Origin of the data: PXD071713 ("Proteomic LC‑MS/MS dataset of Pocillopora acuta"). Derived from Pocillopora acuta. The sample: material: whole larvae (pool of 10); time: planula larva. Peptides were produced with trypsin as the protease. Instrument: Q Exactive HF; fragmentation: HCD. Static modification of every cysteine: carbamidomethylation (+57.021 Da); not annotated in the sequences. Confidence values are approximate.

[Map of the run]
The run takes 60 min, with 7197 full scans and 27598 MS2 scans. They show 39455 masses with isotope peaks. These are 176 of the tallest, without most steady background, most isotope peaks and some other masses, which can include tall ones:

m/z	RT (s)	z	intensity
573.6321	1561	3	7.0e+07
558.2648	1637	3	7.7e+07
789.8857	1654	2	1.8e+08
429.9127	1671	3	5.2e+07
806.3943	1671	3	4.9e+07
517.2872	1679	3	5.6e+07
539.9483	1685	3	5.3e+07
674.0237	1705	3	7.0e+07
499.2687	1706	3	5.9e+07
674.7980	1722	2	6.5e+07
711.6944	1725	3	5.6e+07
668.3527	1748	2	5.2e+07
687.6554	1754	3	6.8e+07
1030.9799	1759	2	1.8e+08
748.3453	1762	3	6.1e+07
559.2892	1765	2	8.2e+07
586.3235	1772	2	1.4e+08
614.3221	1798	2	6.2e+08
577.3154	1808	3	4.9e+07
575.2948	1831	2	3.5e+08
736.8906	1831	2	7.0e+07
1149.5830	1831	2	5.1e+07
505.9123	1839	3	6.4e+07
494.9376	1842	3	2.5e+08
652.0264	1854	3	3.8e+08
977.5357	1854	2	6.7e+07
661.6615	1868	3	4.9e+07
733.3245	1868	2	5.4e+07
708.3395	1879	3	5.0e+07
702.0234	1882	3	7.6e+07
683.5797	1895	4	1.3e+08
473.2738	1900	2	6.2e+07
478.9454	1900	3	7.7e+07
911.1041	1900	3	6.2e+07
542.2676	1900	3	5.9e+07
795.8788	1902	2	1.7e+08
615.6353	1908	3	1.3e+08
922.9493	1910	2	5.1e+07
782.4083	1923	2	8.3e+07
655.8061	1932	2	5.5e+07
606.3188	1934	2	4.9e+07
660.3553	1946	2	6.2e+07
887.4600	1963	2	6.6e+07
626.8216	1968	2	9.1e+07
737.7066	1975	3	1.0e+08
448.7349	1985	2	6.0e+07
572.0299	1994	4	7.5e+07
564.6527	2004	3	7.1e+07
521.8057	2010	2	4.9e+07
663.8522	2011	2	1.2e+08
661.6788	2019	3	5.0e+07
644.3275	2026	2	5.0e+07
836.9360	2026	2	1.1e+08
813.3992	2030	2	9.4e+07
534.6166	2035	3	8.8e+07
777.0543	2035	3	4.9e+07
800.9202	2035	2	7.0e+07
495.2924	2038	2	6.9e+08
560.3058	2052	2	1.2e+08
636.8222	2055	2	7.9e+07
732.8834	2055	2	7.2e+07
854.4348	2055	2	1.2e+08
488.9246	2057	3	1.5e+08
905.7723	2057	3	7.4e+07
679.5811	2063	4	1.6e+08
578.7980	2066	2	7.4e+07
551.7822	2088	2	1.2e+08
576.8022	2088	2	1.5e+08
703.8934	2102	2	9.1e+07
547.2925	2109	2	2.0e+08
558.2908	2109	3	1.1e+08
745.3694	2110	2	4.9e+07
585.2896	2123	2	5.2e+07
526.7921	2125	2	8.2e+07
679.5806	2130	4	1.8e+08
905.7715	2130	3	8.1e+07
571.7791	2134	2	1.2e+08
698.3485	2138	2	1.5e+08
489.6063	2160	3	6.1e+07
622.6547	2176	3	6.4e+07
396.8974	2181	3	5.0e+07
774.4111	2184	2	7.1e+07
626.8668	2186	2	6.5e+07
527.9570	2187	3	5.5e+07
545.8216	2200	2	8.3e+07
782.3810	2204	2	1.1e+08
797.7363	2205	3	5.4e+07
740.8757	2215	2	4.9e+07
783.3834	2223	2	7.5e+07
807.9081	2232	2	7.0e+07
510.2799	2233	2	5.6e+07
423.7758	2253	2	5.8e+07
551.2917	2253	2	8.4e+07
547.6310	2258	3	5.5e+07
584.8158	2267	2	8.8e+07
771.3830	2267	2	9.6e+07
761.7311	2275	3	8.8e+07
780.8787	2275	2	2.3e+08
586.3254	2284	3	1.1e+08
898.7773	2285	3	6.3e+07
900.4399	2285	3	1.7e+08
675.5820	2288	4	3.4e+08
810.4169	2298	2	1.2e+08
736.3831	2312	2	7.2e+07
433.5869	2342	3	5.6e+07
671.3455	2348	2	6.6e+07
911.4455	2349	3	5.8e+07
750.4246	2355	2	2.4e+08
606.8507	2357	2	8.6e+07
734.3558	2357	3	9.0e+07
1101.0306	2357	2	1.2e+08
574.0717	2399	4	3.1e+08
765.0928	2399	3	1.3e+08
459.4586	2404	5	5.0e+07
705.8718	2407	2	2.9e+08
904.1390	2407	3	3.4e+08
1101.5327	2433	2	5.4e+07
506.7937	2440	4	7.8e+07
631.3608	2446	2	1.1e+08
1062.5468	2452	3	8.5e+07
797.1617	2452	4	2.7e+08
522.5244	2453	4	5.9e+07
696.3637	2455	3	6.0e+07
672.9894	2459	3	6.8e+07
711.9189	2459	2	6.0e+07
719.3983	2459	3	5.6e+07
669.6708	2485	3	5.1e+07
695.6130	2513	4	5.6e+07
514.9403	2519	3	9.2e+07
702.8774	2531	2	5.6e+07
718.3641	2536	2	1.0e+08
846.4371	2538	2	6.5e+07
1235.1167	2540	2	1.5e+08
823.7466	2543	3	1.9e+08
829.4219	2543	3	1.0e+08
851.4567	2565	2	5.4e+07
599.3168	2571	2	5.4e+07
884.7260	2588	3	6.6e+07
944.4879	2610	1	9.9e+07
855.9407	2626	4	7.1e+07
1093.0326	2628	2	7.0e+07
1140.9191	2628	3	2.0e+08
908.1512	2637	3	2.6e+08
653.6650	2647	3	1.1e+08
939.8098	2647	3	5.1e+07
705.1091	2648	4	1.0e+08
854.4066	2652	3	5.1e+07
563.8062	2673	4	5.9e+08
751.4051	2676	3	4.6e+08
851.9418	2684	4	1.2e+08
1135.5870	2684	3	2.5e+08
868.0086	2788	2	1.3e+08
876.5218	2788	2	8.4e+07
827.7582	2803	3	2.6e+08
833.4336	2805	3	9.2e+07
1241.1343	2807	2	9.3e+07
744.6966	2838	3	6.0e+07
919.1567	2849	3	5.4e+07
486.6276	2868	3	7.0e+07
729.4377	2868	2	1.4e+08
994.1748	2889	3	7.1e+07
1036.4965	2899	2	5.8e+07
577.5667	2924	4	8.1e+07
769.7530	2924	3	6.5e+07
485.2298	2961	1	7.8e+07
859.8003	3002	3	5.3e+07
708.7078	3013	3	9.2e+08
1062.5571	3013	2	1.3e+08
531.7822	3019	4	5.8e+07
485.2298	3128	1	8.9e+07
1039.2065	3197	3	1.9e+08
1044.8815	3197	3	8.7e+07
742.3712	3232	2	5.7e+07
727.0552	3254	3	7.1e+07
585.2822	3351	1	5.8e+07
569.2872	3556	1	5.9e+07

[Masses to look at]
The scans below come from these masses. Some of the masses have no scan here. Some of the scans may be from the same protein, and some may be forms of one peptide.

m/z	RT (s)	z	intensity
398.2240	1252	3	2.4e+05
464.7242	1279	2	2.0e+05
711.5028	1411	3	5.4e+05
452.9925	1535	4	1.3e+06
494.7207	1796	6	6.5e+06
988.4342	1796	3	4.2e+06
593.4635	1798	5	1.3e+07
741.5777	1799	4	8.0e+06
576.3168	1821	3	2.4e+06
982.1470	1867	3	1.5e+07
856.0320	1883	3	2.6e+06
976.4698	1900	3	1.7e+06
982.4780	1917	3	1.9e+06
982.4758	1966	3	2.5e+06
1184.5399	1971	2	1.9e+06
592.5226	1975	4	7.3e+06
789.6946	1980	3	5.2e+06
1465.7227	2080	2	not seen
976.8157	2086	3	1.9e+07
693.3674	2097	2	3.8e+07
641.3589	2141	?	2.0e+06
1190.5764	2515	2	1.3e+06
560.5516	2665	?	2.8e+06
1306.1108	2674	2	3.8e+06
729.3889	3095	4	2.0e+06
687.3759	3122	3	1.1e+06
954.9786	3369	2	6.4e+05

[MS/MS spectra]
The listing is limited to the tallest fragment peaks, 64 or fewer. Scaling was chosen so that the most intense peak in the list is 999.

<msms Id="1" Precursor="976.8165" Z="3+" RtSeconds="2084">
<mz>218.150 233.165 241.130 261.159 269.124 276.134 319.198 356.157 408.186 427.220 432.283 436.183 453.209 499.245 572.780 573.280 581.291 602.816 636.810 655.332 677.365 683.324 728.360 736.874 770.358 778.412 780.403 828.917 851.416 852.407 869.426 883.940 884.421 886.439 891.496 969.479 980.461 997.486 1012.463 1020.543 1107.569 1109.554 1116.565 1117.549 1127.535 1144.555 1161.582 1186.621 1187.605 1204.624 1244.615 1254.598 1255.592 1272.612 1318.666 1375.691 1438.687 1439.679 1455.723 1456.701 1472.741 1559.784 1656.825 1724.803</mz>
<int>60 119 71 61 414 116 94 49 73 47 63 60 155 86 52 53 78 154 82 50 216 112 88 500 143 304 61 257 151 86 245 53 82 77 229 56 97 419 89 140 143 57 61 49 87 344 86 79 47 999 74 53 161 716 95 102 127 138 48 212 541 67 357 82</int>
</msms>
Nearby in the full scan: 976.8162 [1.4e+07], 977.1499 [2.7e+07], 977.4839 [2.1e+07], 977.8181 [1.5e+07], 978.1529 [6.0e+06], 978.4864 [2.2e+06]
Suggested sequence: FLNNGHSVQFQPSPGNPSELTGGMLTAK (0.99)
Identified fragments: y2 (218.150) | y3 (319.198) | y4 (432.283) | y7 (677.365) | y8 (778.412) | y9 (891.496) | y10 (1020.543) | y11 (1107.569) | y12 (1204.624) | y12++ (602.816) | y13 (1318.666) | y14 (1375.691) | y15 (1472.741) | y15++ (736.874) | y16 (1559.784) | y17 (1656.825) | y17++ (828.917) | b2 (261.159) | b6 (683.324) | b7 (770.358) | b8 (869.426) | b9 (997.486) | b9++ (499.245) | b10 (1144.555) | b10++ (572.780) | b11 (1272.612) | b11++ (636.810) | b13 (1456.701) | b16 (1724.803) | y12-H2O (1186.621) | y12-NH3 (1187.605) | y15-NH3 (1455.723) | y15-NH3++ (728.360) | y18-H2O++ (883.940) | b8-H2O (851.416) | b8-NH3 (852.407) | b9-NH3 (980.461) | b10-NH3 (1127.535) | b11-H2O (1254.598) | b11-NH3 (1255.592) | b13-H2O (1438.687) | b13-NH3 (1439.679) | a2 (233.165) | a6 (655.332) | a10 (1116.565) | a11 (1244.615) | internal PGN (269.124) | internal QF (276.134) | internal SPGN (356.157) | internal PSEL (427.220) | internal PSPGN (453.209) | b10++ 13C (573.280)

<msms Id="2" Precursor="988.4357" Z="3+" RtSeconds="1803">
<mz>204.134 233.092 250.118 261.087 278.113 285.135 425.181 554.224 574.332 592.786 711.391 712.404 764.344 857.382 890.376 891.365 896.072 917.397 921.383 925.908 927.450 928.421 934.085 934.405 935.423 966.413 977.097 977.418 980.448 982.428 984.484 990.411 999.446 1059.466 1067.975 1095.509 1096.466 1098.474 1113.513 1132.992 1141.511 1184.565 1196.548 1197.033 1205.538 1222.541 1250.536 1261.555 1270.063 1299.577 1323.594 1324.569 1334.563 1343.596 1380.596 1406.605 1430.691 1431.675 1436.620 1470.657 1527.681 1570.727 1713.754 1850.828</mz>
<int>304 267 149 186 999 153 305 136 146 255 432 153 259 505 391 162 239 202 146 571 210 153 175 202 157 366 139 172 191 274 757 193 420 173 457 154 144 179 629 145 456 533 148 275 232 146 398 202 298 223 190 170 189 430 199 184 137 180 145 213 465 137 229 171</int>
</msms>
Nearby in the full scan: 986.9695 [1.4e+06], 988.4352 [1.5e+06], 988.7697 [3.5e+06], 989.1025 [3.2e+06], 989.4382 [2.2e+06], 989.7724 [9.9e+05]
Suggested sequence: YNFEQFHFHWGGNDAEGSEHRVDGK (0.99)
Identified fragments: y2 (204.134) | y5 (574.332) | y6 (711.391) | y9 (984.484) | y11 (1184.565) | y11++ (592.786) | y14 (1470.657) | y15 (1527.681) | y15++ (764.344) | y16 (1713.754) | y16++ (857.382) | y17 (1850.828) | y17++ (925.908) | y18++ (999.446) | y19++ (1067.975) | y20++ (1141.511) | y21++ (1205.538) | y22++ (1270.063) | y23++ (1343.596) | y23+++ (896.072) | y24+++ (934.085) | b2 (278.113) | b3 (425.181) | b4 (554.224) | b7 (966.413) | b9 (1250.536) | b10 (1436.620) | b14++ (890.376) | b16++ (990.411) | b23++ (1380.596) | y10-H2O (1095.509) | y17-NH3++ (917.397) | y19-NH3++ (1059.466) | y20-NH3++ (1132.992) | y21-NH3++ (1197.033) | y22-NH3++ (1261.555) | b2-NH3 (261.087) | a2 (250.118) | a9 (1222.541) | parent-H2O+++ (982.428) | internal FH (285.135)

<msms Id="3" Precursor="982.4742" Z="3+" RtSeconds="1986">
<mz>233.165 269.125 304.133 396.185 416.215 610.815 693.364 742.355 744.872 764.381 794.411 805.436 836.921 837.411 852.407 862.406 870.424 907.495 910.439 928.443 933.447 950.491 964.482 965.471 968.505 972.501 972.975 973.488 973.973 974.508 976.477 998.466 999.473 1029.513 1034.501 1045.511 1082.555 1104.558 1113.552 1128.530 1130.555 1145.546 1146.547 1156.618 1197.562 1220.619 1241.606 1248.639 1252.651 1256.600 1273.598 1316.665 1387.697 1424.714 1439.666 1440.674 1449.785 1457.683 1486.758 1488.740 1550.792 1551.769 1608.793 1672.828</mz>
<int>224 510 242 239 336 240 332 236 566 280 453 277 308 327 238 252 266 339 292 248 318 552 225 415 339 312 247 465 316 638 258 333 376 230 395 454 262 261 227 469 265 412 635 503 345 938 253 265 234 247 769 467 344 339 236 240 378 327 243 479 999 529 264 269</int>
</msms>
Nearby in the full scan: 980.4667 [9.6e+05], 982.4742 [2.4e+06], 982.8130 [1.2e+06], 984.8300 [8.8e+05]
Suggested sequence: FLNN(deam)GHSVQFQPSPGNPSELTGGM(ox)LTAK (0.75) / FLN(deam)NGHSVQFQPSPGNPSELTGGM(ox)LTAK (0.10) / other (0.15)
Identified fragments, taking the likeliest candidate: y7 (693.364) | y8 (794.411) | y9 (907.495) | y12 (1220.619) | y12++ (610.815) | y15 (1488.740) | y15++ (744.872) | y17 (1672.828) | y17++ (836.921) | b8 (870.424) | b9 (998.466) | b10 (1145.546) | b11 (1273.598) | b13 (1457.683) | y12-CH4SO (1156.618) | y13-H2O (1316.665) | y19-H2O++ (965.471) | y20-H2O++ (1029.513) | b8-H2O (852.407) | b13-H2O (1439.666) | b13-NH3 (1440.674) | b22-H2O++ (1146.547) | a2 (233.165) | parent-H2O+++ (976.477) | internal PGN (269.125) | b9 13C (999.473)

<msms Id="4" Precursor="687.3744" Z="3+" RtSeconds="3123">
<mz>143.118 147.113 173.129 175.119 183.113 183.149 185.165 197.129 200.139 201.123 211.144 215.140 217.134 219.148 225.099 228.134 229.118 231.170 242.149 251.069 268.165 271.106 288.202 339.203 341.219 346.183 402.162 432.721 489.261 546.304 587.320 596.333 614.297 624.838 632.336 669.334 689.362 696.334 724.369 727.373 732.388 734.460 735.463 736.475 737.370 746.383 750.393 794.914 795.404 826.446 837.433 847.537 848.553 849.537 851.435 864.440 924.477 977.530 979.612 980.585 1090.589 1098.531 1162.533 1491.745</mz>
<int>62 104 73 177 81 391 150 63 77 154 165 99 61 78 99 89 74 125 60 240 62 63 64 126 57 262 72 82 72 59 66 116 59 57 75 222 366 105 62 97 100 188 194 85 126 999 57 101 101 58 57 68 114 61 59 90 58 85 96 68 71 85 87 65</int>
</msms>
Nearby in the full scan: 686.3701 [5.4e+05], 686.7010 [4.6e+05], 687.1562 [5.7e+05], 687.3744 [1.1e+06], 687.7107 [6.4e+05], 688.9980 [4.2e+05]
Suggested sequence: HSFEIIHLLTGENPLQVL (0.99)
Identified fragments: y2 (231.170) | b2 (225.099) | b5 (614.297) | b6 (727.373) | b7 (864.440) | b7++ (432.721) | b8 (977.530) | b8++ (489.261) | b9 (1090.589) | b10++ (596.333) | b11++ (624.838) | b12++ (689.362) | b13 (1491.745) | b13++ (746.383) | b14++ (794.914) | b15++ (851.435) | y3-H2O (341.219) | b10-H2O++ (587.320) | b13-H2O++ (737.370) | internal PLQ (339.203) | internal TGEN (402.162)

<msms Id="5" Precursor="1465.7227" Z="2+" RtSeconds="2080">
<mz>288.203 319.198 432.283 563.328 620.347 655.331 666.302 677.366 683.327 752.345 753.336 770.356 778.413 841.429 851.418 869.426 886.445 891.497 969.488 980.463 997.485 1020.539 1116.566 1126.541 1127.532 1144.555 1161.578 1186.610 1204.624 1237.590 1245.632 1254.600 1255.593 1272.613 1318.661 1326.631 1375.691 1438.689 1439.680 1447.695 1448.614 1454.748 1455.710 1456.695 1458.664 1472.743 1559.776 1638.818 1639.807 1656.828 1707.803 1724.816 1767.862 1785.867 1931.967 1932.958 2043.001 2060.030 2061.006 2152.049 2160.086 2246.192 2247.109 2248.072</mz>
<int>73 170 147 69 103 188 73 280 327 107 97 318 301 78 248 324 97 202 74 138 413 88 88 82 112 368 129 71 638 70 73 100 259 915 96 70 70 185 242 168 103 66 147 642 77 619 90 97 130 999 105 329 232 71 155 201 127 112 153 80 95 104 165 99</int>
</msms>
Suggested sequence: FLNNGHSVQFQPSPGNPSELTGGMLTAK selected as M+2 (0.99)
Identified fragments: y3 (319.198) | y4 (432.283) | y5 (563.328) | y6 (620.347) | y7 (677.366) | y8 (778.413) | y9 (891.497) | y10 (1020.539) | y12 (1204.624) | y13 (1318.661) | y14 (1375.691) | y15 (1472.743) | y16 (1559.776) | y17 (1656.828) | y19 (1931.967) | y20 (2060.030) | b6 (683.327) | b7 (770.356) | b8 (869.426) | b9 (997.485) | b10 (1144.555) | b11 (1272.613) | b13 (1456.695) | b16 (1724.816) | b21++ (1126.541) | y12-H2O (1186.610) | y17-H2O (1638.818) | y17-NH3 (1639.807) | y18-NH3 (1767.862) | y20-NH3 (2043.001) | b6-NH3 (666.302) | b7-H2O (752.345) | b7-NH3 (753.336) | b8-H2O (851.418) | b9-NH3 (980.463) | b10-NH3 (1127.532) | b11-H2O (1254.600) | b11-NH3 (1255.593) | b13-H2O (1438.689) | b13-NH3 (1439.680) | b16-NH3 (1707.803) | a6 (655.331) | a8 (841.429) | a9 (969.488) | a10 (1116.566) | parent-H2O++ (1455.710) | y19 13C (1932.958)

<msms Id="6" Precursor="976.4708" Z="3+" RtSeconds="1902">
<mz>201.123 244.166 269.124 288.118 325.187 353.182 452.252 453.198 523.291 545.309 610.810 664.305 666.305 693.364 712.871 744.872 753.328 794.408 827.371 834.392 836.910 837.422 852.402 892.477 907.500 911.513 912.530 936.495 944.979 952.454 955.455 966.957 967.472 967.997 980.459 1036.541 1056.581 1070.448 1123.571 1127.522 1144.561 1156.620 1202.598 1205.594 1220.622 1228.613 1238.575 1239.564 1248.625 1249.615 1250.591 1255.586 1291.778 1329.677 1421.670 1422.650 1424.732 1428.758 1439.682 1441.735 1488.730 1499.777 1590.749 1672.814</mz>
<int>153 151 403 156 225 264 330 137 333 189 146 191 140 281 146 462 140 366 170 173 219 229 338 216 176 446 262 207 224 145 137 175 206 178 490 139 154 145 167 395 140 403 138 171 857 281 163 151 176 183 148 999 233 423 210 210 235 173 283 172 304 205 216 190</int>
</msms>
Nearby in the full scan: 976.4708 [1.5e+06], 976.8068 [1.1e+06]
Suggested sequence: FLN(-nh3)NGHSVQFQPSPGNPSELTGGM(ox)LTAK (0.35) / FLNN(-nh3)GHSVQFQPSPGNPSELTGGM(ox)LTAK (0.35) / other (0.30)
Identified fragments, taking the likeliest candidate: y7 (693.364) | y8 (794.408) | y9 (907.500) | y10 (1036.541) | y11 (1123.571) | y12 (1220.622) | y12++ (610.810) | y15 (1488.730) | y15++ (744.872) | y17 (1672.814) | y17++ (836.910) | y24++ (1228.613) | b6 (666.305) | b7 (753.328) | b8 (852.402) | b9 (980.459) | b10 (1127.522) | b11 (1255.586) | b13 (1439.682) | y2-NH3 (201.123) | y12-CH4SO (1156.620) | y12-H2O (1202.598) | y15-CH4SO (1424.732) | y15-CH4SO++ (712.871) | b8-H2O (834.392) | b11-NH3 (1238.575) | b13-H2O (1421.670) | b13-NH3 (1422.650) | b24-H2O++ (1239.564) | internal PGN (269.124)

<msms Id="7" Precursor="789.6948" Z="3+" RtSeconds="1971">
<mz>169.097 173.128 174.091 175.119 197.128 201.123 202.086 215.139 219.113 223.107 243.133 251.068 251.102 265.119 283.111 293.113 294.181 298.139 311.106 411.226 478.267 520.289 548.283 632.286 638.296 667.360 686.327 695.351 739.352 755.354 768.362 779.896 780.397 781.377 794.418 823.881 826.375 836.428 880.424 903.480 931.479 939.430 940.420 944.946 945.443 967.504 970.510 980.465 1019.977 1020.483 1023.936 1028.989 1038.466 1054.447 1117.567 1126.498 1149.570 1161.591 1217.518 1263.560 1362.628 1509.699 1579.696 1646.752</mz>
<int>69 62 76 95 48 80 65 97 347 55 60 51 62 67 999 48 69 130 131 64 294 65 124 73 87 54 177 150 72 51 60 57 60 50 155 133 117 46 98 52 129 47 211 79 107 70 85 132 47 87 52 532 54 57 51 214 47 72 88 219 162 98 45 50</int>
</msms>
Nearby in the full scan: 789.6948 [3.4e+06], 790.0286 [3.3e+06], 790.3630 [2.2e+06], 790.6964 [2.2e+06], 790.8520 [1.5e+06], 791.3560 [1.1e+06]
Suggested sequence: M(ox)YPAELHFVHWNSTCPSFK (0.99)
Identified fragments: y2 (294.181) | y4 (478.267) | y5 (638.296) | y6 (739.352) | y7 (826.375) | y8 (940.420) | y9 (1126.498) | y10 (1263.560) | y10++ (632.286) | y11 (1362.628) | y12 (1509.699) | y12++ (755.354) | y13 (1646.752) | y13++ (823.881) | y14++ (880.424) | y15++ (944.946) | y16++ (980.465) | y17++ (1028.989) | y17+++ (686.327) | b2 (311.106) | y17-H2O++ (1019.977) | y17-NH3++ (1020.483) | a2 (283.111) | parent-CH4SO+++ (768.362) | internal PA (169.097) | internal EL-CO (215.139) | internal EL (243.133) | internal PAE (298.139) | internal PAEL (411.226) | internal PAELH (548.283) | internal PAELHF (695.351) | y15++ 13C (945.443)

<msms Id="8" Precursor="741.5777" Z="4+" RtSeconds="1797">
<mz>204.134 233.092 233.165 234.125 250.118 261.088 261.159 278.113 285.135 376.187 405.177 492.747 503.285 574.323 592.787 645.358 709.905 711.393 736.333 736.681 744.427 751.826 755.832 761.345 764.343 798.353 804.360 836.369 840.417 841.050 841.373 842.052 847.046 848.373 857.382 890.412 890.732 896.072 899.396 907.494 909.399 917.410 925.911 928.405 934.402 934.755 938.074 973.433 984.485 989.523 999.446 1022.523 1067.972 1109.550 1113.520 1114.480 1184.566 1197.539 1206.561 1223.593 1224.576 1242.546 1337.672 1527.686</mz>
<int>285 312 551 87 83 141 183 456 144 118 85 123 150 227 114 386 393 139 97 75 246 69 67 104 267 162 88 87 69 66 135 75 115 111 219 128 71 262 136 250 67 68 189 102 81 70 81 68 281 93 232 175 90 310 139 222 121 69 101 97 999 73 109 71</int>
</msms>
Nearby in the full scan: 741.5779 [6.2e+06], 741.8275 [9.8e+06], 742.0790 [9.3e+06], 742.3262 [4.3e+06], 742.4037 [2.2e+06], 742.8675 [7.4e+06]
Same neutral mass as scan 2, in a different charge state and at about the same time. The peaks in common include that scan's y11++, y15, y15++, y16++, y17++, y18++, y19++ and y23+++.
Suggested sequence: YNFEQFHFHWGGNDAEGSEHRVDGK (0.99)
Identified fragments: y2 (204.134) | y6 (711.393) | y9 (984.485) | y9++ (492.747) | y10 (1113.520) | y11 (1184.566) | y11++ (592.787) | y15 (1527.686) | y15++ (764.343) | y16++ (857.382) | y17++ (925.911) | y18++ (999.446) | y19++ (1067.972) | y20+++ (761.345) | y22+++ (847.046) | y23+++ (896.072) | b2 (278.113) | y15-NH3++ (755.832) | y16-H2O++ (848.373) | b2-NH3 (261.088) | a2 (250.118) | internal FEQ (405.177)

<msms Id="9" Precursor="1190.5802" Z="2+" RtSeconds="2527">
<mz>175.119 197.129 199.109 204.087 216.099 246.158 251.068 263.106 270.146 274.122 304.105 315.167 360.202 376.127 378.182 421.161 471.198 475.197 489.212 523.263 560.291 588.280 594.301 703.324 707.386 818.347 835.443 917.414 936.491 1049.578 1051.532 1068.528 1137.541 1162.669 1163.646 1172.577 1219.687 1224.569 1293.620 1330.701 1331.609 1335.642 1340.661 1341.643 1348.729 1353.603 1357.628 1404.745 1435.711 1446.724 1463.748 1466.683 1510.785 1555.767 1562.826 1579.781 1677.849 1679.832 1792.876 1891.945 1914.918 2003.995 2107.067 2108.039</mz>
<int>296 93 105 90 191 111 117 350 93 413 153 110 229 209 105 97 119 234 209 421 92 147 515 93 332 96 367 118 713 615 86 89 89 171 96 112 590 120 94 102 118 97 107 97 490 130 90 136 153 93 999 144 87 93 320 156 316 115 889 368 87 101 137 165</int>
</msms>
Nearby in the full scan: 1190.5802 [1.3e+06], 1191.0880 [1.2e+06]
Suggested sequence: ICSQVDDVDEGLLTQLAYNAR (0.99)
Identified fragments: y1 (175.119) | y2 (246.158) | y3 (360.202) | y4 (523.263) | y5 (594.301) | y6 (707.386) | y7 (835.443) | y8 (936.491) | y9 (1049.578) | y10 (1162.669) | y11 (1219.687) | y12 (1348.729) | y13 (1463.748) | y14 (1562.826) | y15 (1677.849) | y16 (1792.876) | y17 (1891.945) | y19 (2107.067) | b2 (274.122) | b4 (489.212) | b5 (588.280) | b7 (818.347) | b8 (917.414) | y12-H2O (1330.701) | y13-NH3 (1446.724) | b4-H2O (471.198) | a5 (560.291) | internal SQ (216.099) | internal SQV (315.167) | internal CSQ (376.127) | internal CSQV (475.197)

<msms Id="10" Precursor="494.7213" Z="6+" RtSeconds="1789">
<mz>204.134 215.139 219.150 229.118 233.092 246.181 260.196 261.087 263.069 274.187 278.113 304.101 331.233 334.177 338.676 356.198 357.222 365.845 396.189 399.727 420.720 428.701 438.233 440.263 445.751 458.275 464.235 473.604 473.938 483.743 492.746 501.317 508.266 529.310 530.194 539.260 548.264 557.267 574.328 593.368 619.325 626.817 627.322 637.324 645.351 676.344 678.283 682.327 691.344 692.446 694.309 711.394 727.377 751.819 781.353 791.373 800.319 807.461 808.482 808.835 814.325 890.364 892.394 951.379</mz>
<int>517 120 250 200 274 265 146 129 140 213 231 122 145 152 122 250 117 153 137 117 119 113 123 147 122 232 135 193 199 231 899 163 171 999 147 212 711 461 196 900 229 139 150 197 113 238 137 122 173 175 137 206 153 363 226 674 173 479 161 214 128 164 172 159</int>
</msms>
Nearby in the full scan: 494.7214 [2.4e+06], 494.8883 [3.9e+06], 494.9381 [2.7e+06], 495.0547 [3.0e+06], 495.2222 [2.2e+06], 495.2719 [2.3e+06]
Same neutral mass as scan 2, in a different charge state and at about the same time. Shared peaks include that scan's b2, b14++, y2, y5 and y6.
Suggested sequence: YNFEQFHFHWGGNDAEGSEHRVDGK (0.90)
Identified fragments: y2 (204.134) | y5 (574.328) | y6 (711.394) | y6++ (356.198) | y7++ (420.720) | y8++ (464.235) | y9++ (492.746) | y10++ (557.267) | b2 (278.113) | b14++ (890.364) | y9-H2O++ (483.743) | y10-H2O++ (548.264) | b2-NH3 (261.087) | internal HRVD (508.266)

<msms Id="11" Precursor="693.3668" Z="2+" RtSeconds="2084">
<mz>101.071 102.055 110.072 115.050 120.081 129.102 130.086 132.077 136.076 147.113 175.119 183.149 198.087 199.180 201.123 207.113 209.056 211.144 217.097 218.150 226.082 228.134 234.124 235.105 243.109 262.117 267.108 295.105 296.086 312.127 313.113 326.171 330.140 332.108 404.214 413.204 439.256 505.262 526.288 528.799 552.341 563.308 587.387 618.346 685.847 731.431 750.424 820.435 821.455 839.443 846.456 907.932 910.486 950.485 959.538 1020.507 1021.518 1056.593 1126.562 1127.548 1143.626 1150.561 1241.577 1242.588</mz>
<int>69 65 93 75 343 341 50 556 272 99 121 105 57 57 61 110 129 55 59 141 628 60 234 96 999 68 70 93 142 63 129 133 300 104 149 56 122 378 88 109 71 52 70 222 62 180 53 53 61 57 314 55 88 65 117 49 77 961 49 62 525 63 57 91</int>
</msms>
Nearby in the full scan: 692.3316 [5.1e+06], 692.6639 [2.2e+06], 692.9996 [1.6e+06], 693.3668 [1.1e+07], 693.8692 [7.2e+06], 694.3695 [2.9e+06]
Suggested sequence: NQSPIDLITGEAK (0.99)
Identified fragments: y1 (147.113) | y2 (218.150) | y4 (404.214) | y5 (505.262) | y6 (618.346) | y7 (731.431) | y8 (846.456) | y9 (959.538) | y10 (1056.593) | y10++ (528.799) | y11 (1143.626) | b2 (243.109) | b3 (330.140) | y1-H2O (129.102) | y1-NH3 (130.086) | y2-NH3 (201.123) | y11-H2O++ (563.308) | b2-NH3 (226.082) | b3-H2O (312.127) | b3-NH3 (313.113) | internal PI-CO (183.149) | internal PI (211.144) | internal PID (326.171) | internal SPID (413.204) | internal PIDL (439.256) | internal PIDLI (552.341) | Q immonium (101.071) | E immonium (102.055)

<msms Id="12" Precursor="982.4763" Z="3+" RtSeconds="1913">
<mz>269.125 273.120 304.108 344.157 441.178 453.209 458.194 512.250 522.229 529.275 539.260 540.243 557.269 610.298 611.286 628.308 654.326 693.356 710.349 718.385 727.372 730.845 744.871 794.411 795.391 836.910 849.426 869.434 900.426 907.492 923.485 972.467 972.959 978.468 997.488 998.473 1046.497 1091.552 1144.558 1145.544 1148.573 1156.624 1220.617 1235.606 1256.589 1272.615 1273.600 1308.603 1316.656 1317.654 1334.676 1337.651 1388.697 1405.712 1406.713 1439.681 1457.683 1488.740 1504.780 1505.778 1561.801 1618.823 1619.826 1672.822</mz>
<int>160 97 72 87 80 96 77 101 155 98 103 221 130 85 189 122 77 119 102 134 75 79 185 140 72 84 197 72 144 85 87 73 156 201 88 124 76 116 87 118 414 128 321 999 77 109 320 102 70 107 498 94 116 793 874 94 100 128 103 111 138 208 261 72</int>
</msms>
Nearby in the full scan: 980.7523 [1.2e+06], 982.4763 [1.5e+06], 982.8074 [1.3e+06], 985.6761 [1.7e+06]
Suggested sequence: FLNNGHSVQ(deam)FQPSPGNPSELTGGM(ox)LTAK (0.40) / FLNNGHSVQFQ(deam)PSPGNPSELTGGM(ox)LTAK (0.20) / FLNN(deam)GHSVQFQPSPGNPSELTGGM(ox)LTAK (0.20) / other (0.20)
Identified fragments, taking the likeliest candidate: y7 (693.356) | y8 (794.411) | y9 (907.492) | y12 (1220.617) | y13 (1334.676) | y15 (1488.740) | y15++ (744.871) | y17 (1672.822) | y17++ (836.910) | b8 (869.434) | b9 (998.473) | b10 (1145.544) | b11 (1273.600) | b13 (1457.683) | y12-CH4SO (1156.624) | y13-H2O (1316.656) | y13-NH3 (1317.654) | b11-NH3 (1256.589) | b13-H2O (1439.681) | internal PGN (269.125) | internal HSVQ(deam) (453.209)

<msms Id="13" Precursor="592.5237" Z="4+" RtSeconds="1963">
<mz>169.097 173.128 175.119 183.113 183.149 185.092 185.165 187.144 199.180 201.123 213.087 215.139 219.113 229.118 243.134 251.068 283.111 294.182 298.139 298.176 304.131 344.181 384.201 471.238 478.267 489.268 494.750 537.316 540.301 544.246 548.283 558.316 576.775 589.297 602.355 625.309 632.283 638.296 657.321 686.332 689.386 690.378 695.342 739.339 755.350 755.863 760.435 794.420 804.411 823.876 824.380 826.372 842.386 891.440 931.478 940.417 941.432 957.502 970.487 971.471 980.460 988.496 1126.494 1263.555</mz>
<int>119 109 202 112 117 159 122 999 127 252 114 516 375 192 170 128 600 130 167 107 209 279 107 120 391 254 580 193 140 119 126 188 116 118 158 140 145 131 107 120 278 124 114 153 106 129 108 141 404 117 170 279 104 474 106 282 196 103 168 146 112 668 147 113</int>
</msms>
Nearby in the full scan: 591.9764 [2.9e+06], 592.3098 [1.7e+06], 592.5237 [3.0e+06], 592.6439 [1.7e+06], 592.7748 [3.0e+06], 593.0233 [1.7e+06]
Same neutral mass as scan 7, in a different charge state and at about the same time. Shared peaks include scan 7's y8, y9, y10, y10++, y12++, y13++, y16++ and y17+++.
Suggested sequence: M(ox)YPAELHFVHWNSTCPSFK (0.99)
Identified fragments: y2 (294.182) | y4 (478.267) | y5 (638.296) | y6 (739.339) | y7 (826.372) | y8 (940.417) | y9 (1126.494) | y10 (1263.555) | y10++ (632.283) | y12++ (755.350) | y13++ (823.876) | y16++ (980.460) | y17+++ (686.332) | y16-H2O++ (971.471) | b6-CH4SO (657.321) | a2 (283.111) | internal PAE (298.139) | internal HFV (384.201) | internal PAELH (548.283) | y13++ 13C (824.380)

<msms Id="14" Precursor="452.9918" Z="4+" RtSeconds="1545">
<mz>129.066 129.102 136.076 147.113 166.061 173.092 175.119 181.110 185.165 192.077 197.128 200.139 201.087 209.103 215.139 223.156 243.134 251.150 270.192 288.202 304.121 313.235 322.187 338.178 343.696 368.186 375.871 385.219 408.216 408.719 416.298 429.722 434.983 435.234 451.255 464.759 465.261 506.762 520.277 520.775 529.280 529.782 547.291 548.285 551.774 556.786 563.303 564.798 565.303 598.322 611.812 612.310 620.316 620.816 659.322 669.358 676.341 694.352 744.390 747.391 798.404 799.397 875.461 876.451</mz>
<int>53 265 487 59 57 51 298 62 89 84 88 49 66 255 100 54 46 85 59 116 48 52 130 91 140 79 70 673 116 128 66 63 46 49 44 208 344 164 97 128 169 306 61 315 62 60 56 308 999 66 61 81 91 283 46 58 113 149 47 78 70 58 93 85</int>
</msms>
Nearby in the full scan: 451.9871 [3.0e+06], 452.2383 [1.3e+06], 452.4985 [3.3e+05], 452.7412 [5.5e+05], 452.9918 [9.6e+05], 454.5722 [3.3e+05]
Suggested sequence: AHIVFDLHQESDKLR selected as M+1 (0.99)
Identified fragments: y1 (175.119) | y2 (288.202) | y3 (416.298) | y7 (875.461) | y8++ (506.762) | y8+++ (338.178) | y9++ (563.303) | y9+++ (375.871) | y10++ (620.816) | y11++ (694.352) | y14++++ (434.983) | b2 (209.103) | b3 (322.187) | y2-H2O (270.192) | y3-NH3++ (200.139) | y7-NH3++ (429.722) | y10-H2O++ (611.812) | y10-NH3++ (612.310) | a2 (181.110) | y14++++ 13C (435.234)

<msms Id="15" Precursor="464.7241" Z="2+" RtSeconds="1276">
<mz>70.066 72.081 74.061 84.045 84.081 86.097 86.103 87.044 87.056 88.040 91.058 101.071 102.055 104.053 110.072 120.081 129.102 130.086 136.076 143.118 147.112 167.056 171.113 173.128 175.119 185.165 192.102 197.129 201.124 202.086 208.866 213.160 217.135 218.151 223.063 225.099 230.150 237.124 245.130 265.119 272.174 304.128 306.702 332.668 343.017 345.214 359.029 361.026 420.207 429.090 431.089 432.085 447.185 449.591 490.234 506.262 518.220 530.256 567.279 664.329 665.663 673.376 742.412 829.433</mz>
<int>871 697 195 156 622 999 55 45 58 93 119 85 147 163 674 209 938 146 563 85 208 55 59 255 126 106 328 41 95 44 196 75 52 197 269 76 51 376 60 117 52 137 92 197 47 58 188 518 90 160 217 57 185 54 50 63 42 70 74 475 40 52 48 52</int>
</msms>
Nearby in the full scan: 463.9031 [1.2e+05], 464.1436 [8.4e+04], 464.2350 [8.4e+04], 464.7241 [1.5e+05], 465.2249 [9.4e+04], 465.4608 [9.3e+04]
Suggested sequence: YTPFSDAK (0.98)
Identified fragments: y1 (147.112) | y2 (218.151) | y4 (420.207) | y5 (567.279) | y6 (664.329) | y6++ (332.668) | b2 (265.119) | y1-H2O (129.102) | y1-NH3 (130.086) | y2-NH3 (201.124) | a2 (237.124) | internal PFSD (447.185) | internal PFSDA (518.220) | P immonium (70.066) | T immonium (74.061) | K-NH3 immonium (84.081) | D immonium (88.040) | F immonium (120.081) | Y immonium (136.076)

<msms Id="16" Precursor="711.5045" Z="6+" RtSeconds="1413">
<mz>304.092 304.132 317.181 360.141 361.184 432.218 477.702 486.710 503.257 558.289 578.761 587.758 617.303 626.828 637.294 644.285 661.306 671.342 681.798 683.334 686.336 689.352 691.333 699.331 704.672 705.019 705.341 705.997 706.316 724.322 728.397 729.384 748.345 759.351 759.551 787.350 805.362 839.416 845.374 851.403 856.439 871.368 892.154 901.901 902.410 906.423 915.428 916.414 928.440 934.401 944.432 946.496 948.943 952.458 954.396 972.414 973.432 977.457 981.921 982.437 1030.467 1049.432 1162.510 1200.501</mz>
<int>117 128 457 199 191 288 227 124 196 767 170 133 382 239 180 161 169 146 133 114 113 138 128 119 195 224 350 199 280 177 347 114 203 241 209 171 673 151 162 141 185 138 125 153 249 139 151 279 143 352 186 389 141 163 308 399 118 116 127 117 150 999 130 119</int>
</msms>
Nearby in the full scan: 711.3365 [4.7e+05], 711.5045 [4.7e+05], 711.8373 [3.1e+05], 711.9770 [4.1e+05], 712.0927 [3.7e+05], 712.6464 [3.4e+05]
Suggested sequence: no reliable match

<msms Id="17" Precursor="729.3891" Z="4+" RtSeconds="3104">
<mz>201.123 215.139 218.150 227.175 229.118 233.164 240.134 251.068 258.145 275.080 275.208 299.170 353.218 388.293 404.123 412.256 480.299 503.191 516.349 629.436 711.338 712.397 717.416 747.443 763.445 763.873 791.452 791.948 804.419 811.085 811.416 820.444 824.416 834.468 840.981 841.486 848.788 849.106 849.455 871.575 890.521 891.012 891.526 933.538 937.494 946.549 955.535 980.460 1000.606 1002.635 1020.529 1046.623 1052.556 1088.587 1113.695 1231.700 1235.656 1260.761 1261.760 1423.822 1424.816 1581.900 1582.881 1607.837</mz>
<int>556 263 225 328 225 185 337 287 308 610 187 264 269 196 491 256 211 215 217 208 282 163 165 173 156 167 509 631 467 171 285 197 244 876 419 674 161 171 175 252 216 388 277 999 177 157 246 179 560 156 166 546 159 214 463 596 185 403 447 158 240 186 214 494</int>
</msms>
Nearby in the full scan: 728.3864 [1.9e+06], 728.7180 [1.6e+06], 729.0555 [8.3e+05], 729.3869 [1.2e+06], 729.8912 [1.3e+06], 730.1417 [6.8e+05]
Suggested sequence: AVSIIGNGVVM(ox)HIPQFFEELKELEAK (0.90)
Identified fragments: y2 (218.150) | y6 (717.416) | y9 (1088.587) | y10 (1235.656) | y13 (1607.837) | y13++ (804.419) | y17++ (1052.556) | y21+++ (811.085) | y22+++ (848.788) | b3 (258.145) | b8 (712.397) | y2-NH3 (201.123) | b3-H2O (240.134) | b4-H2O (353.218) | y21+++ 13C (811.416)
Probable second peptide in the scan: NCEVVGTYFLEELLQLKK (3+), giving b2 (275.080) | y2 (275.208) | y3 (388.293) | b3 (404.123) | b4 (503.191) | y4 (516.349) | y5 (629.436) | y8 (1000.606) | y9 (1113.695) | y10 (1260.761) | y11 (1423.822) | y13 (1581.900)

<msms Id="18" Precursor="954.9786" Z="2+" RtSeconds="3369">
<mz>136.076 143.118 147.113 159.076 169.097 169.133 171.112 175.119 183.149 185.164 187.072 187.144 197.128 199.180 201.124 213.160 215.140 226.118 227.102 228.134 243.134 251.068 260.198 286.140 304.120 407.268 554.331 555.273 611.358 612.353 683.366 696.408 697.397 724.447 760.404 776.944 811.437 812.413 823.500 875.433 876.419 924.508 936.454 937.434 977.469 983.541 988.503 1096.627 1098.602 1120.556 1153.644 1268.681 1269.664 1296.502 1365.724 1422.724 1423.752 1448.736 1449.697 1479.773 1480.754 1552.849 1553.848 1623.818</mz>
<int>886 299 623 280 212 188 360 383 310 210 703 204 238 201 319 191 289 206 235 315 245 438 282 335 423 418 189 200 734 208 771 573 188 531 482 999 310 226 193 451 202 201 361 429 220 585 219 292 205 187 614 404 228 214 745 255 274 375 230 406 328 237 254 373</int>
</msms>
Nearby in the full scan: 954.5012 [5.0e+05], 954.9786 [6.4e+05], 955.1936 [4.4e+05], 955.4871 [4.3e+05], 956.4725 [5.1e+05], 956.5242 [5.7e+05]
Suggested sequence: DAVGSGGPN(deam)GLCVLGFFLK (0.98)
Identified fragments: y1 (147.113) | y2 (260.198) | y3 (407.268) | y4 (554.331) | y5 (611.358) | y6 (724.447) | y7 (823.500) | y8 (983.541) | y9 (1096.627) | y10 (1153.644) | y11 (1268.681) | y12 (1365.724) | y12++ (683.366) | y14 (1479.773) | y16 (1623.818) | y16++ (812.413) | b2 (187.072) | b3 (286.140) | a2 (159.076) | internal AVG (228.134)

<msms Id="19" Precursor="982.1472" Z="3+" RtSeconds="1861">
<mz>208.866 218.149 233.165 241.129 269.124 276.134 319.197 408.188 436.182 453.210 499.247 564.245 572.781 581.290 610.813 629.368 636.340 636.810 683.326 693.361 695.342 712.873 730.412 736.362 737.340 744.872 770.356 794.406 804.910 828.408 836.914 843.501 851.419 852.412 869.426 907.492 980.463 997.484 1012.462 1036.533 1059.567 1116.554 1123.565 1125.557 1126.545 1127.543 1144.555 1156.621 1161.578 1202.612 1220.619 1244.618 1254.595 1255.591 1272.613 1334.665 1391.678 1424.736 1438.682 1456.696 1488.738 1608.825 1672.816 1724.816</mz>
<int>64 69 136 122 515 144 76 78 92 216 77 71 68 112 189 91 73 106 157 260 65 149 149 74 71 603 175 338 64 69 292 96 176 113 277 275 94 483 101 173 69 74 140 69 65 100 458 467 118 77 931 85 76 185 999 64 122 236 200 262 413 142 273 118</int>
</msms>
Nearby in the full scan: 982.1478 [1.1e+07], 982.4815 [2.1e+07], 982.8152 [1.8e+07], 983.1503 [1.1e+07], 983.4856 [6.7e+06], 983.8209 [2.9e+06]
Compared with scan 1, the neutral mass is about 15.99 Da heavier. The peaks in common include that scan's b10, b10++, b11, b11++, b13, b16, y2 and y3. Moved by the same mass: that scan's y7 to 693.361, y8 to 794.406, y9 to 907.492, y10 to 1036.533, y11 to 1123.565.
Suggested sequence: FLNNGHSVQFQPSPGNPSELTGGM(ox)LTAK (0.99)
Identified fragments: y2 (218.149) | y3 (319.197) | y6 (636.340) | y7 (693.361) | y8 (794.406) | y9 (907.492) | y10 (1036.533) | y11 (1123.565) | y12 (1220.619) | y12++ (610.813) | y13 (1334.665) | y14 (1391.678) | y15 (1488.738) | y15++ (744.872) | y17 (1672.816) | y17++ (836.914) | b6 (683.326) | b7 (770.356) | b8 (869.426) | b9 (997.484) | b9++ (499.247) | b10 (1144.555) | b10++ (572.781) | b11 (1272.613) | b11++ (636.810) | b13 (1456.696) | b16 (1724.816) | b21++ (1126.545) | y8-CH4SO (730.412) | y11-CH4SO (1059.567) | y12-CH4SO (1156.621) | y12-H2O (1202.612) | y15-CH4SO (1424.736) | y15-CH4SO++ (712.873) | y15-NH3++ (736.362) | y17-CH4SO (1608.825) | y17-CH4SO++ (804.910) | y17-NH3++ (828.408) | b8-H2O (851.419) | b9-NH3 (980.463) | b11-H2O (1254.595) | b11-NH3 (1255.591) | b13-H2O (1438.682) | a2 (233.165) | a10 (1116.554) | a11 (1244.618) | internal PGN (269.124) | internal QF (276.134) | internal PSPGN (453.210)

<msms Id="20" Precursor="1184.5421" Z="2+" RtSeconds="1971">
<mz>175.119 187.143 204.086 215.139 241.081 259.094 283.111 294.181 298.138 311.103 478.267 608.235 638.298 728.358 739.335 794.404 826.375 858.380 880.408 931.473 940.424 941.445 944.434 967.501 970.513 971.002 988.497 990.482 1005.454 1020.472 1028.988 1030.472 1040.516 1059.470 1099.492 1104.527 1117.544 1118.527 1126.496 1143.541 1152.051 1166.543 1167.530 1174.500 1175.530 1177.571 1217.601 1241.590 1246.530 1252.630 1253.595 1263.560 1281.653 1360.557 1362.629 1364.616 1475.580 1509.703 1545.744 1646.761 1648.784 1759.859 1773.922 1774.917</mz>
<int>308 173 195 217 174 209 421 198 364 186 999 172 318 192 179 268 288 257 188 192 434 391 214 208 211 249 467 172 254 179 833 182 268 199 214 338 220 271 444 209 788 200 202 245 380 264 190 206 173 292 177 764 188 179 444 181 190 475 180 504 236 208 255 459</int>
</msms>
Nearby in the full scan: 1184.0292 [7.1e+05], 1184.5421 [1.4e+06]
Suggested sequence: M(ox)YPAELHFVHWNSTCPSFK selected as M+1 (0.99)
Identified fragments: y2 (294.181) | y4 (478.267) | y5 (638.298) | y6 (739.335) | y7 (826.375) | y8 (940.424) | y9 (1126.496) | y10 (1263.560) | y11 (1362.629) | y12 (1509.703) | y13 (1646.761) | y14 (1759.859) | y14++ (880.408) | y17++ (1028.988) | b2 (311.103) | b5 (608.235) | b7 (858.380) | b8 (1005.454) | b9 (1104.527) | b10 (1241.590) | y10-NH3 (1246.530) | y17-NH3++ (1020.472) | b9-CH4SO (1040.516) | a2 (283.111) | parent-NH3++ (1175.530) | internal PAE (298.138)

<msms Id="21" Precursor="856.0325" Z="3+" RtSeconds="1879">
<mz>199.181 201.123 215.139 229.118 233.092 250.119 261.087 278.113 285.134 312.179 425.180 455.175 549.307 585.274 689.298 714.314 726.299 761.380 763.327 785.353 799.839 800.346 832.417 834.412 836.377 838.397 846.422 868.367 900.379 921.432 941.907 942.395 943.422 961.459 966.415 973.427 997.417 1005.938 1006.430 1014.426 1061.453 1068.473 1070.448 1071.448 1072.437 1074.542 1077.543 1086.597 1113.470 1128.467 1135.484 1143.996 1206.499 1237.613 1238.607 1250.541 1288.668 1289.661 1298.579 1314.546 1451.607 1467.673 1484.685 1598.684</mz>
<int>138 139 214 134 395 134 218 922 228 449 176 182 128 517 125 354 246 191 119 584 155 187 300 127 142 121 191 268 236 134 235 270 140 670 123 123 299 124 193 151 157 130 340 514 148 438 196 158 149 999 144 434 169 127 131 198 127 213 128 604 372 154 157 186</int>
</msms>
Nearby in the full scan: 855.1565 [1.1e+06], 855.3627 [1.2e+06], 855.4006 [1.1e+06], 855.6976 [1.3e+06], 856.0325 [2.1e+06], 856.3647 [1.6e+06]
Suggested sequence: YNFEQFHFHWGGNDAEGSEHR selected as M+2 (0.99)
Identified fragments: y2 (312.179) | y5 (585.274) | y6 (714.314) | y7 (785.353) | y8 (900.379) | y9 (1014.426) | y10 (1071.448) | y11 (1128.467) | y12 (1314.546) | y13 (1451.607) | y13++ (726.299) | y14 (1598.684) | y14++ (799.839) | y15++ (868.367) | y16++ (941.907) | y17++ (1005.938) | y18++ (1070.448) | y19++ (1143.996) | b2 (278.113) | b3 (425.180) | b7 (966.415) | b8 (1113.470) | b9 (1250.541) | y17-NH3++ (997.417) | y18-H2O++ (1061.453) | y19-NH3++ (1135.484) | b2-NH3 (261.087) | a2 (250.119) | internal FH (285.134) | y14++ 13C (800.346)

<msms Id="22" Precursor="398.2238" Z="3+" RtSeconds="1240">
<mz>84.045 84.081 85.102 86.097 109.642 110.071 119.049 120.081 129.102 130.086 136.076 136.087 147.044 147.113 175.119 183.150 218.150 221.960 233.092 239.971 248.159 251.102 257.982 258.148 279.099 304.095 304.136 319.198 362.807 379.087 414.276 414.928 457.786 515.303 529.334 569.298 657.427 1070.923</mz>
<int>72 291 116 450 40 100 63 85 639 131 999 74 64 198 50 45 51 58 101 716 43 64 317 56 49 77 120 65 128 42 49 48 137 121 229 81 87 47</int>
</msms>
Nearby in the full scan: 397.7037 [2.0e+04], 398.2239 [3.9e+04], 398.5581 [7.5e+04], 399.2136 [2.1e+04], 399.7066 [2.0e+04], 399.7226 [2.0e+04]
Suggested sequence: YDSGLKPLTAK (0.99)
Identified fragments: y1 (147.113) | y2 (218.150) | y3 (319.198) | y5 (529.334) | y6 (657.427) | y8++ (414.276) | y9++ (457.786) | y10++ (515.303) | b2 (279.099) | y1-H2O (129.102) | y1-NH3 (130.086) | a2 (251.102) | K-NH3 immonium (84.081) | L/I immonium (86.097) | Y immonium (136.076)

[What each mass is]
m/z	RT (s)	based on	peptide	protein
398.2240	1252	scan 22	YDSGLKPLTAK	Carbonic anhydrase (A0AAU9WBN4)
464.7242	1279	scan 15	YTPFSDAK	Carbonic anhydrase (A0AAU9WBN4)
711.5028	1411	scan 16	not assigned	-
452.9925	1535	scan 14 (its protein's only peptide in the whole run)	AHIVFDLHQESDKLR selected as M+1	Adenylosuccinate synthetase (A0A3M6TW15) (rests on one peptide)
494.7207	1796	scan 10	YNFEQFHFHWGGNDAEGSEHRVDGK	Carbonic anhydrase (A0AAU9WBN4)
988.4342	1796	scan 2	YNFEQFHFHWGGNDAEGSEHRVDGK	Carbonic anhydrase (A0AAU9WBN4)
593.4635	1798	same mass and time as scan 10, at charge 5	YNFEQFHFHWGGNDAEGSEHRVDGK	Carbonic anhydrase (A0AAU9WBN4)
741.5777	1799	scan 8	YNFEQFHFHWGGNDAEGSEHRVDGK	Carbonic anhydrase (A0AAU9WBN4)
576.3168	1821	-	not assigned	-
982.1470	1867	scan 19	FLNNGHSVQFQPSPGNPSELTGGM(ox)LTAK	Carbonic anhydrase (A0AAU9WBN4)
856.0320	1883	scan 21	YNFEQFHFHWGGNDAEGSEHR selected as M+2	Carbonic anhydrase (A0AAU9WBN4)
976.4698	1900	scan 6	FLN(-nh3)NGHSVQFQPSPGNPSELTGGM(ox)LTAK (only a guess)	Carbonic anhydrase (A0AAU9WBN4), if the peptide is right
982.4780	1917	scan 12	FLNNGHSVQ(deam)FQPSPGNPSELTGGM(ox)LTAK (site uncertain)	Carbonic anhydrase (A0AAU9WBN4)
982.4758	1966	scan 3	FLNN(deam)GHSVQFQPSPGNPSELTGGM(ox)LTAK (site uncertain)	Carbonic anhydrase (A0AAU9WBN4)
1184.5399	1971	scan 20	M(ox)YPAELHFVHWNSTCPSFK selected as M+1	Carbonic anhydrase (A0AAU9WBN4)
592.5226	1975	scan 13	M(ox)YPAELHFVHWNSTCPSFK	Carbonic anhydrase (A0AAU9WBN4)
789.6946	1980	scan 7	M(ox)YPAELHFVHWNSTCPSFK	Carbonic anhydrase (A0AAU9WBN4)
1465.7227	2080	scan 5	FLNNGHSVQFQPSPGNPSELTGGMLTAK selected as M+2	Carbonic anhydrase (A0AAU9WBN4)
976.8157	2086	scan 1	FLNNGHSVQFQPSPGNPSELTGGMLTAK	Carbonic anhydrase (A0AAU9WBN4)
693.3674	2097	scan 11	NQSPIDLITGEAK	Carbonic anhydrase (A0AAU9WBN4)
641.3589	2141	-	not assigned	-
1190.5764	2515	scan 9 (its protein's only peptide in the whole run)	ICSQVDDVDEGLLTQLAYNAR	E1 ubiquitin-activating enzyme (A0AAU9Y332) (rests on one peptide)
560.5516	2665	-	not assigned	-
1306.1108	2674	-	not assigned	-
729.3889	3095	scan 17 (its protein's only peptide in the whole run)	AVSIIGNGVVM(ox)HIPQFFEELKELEAK	Adenylosuccinate synthetase (A0A3M6TW15) (rests on one peptide)
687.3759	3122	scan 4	HSFEIIHLLTGENPLQVL	Small ribosomal subunit protein uS7 domain-containing protein (A0A3M6T723)
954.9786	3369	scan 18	DAVGSGGPN(deam)GLCVLGFFLK	Carbonic anhydrase (A0AAU9WBN4)

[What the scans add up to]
- Scans 1, 2, 3, 5, 7, 8, 10, 11, 12, 13, 15, 18, 19, 20, 21 and 22: 8 peptides of Carbonic anhydrase (PMEA_00002679, A0AAU9WBN4, Pocillopora meandrina). These scans cover residues 26-148 of its 301 residues. Scan 6 may belong here too.
- Scans 14 and 17: 2 peptides of Adenylosuccinate synthetase (pdam_00013105, A0A3M6TW15, Pocillopora damicornis). These scans cover residues 83-108 and 123-137 of its 441 residues.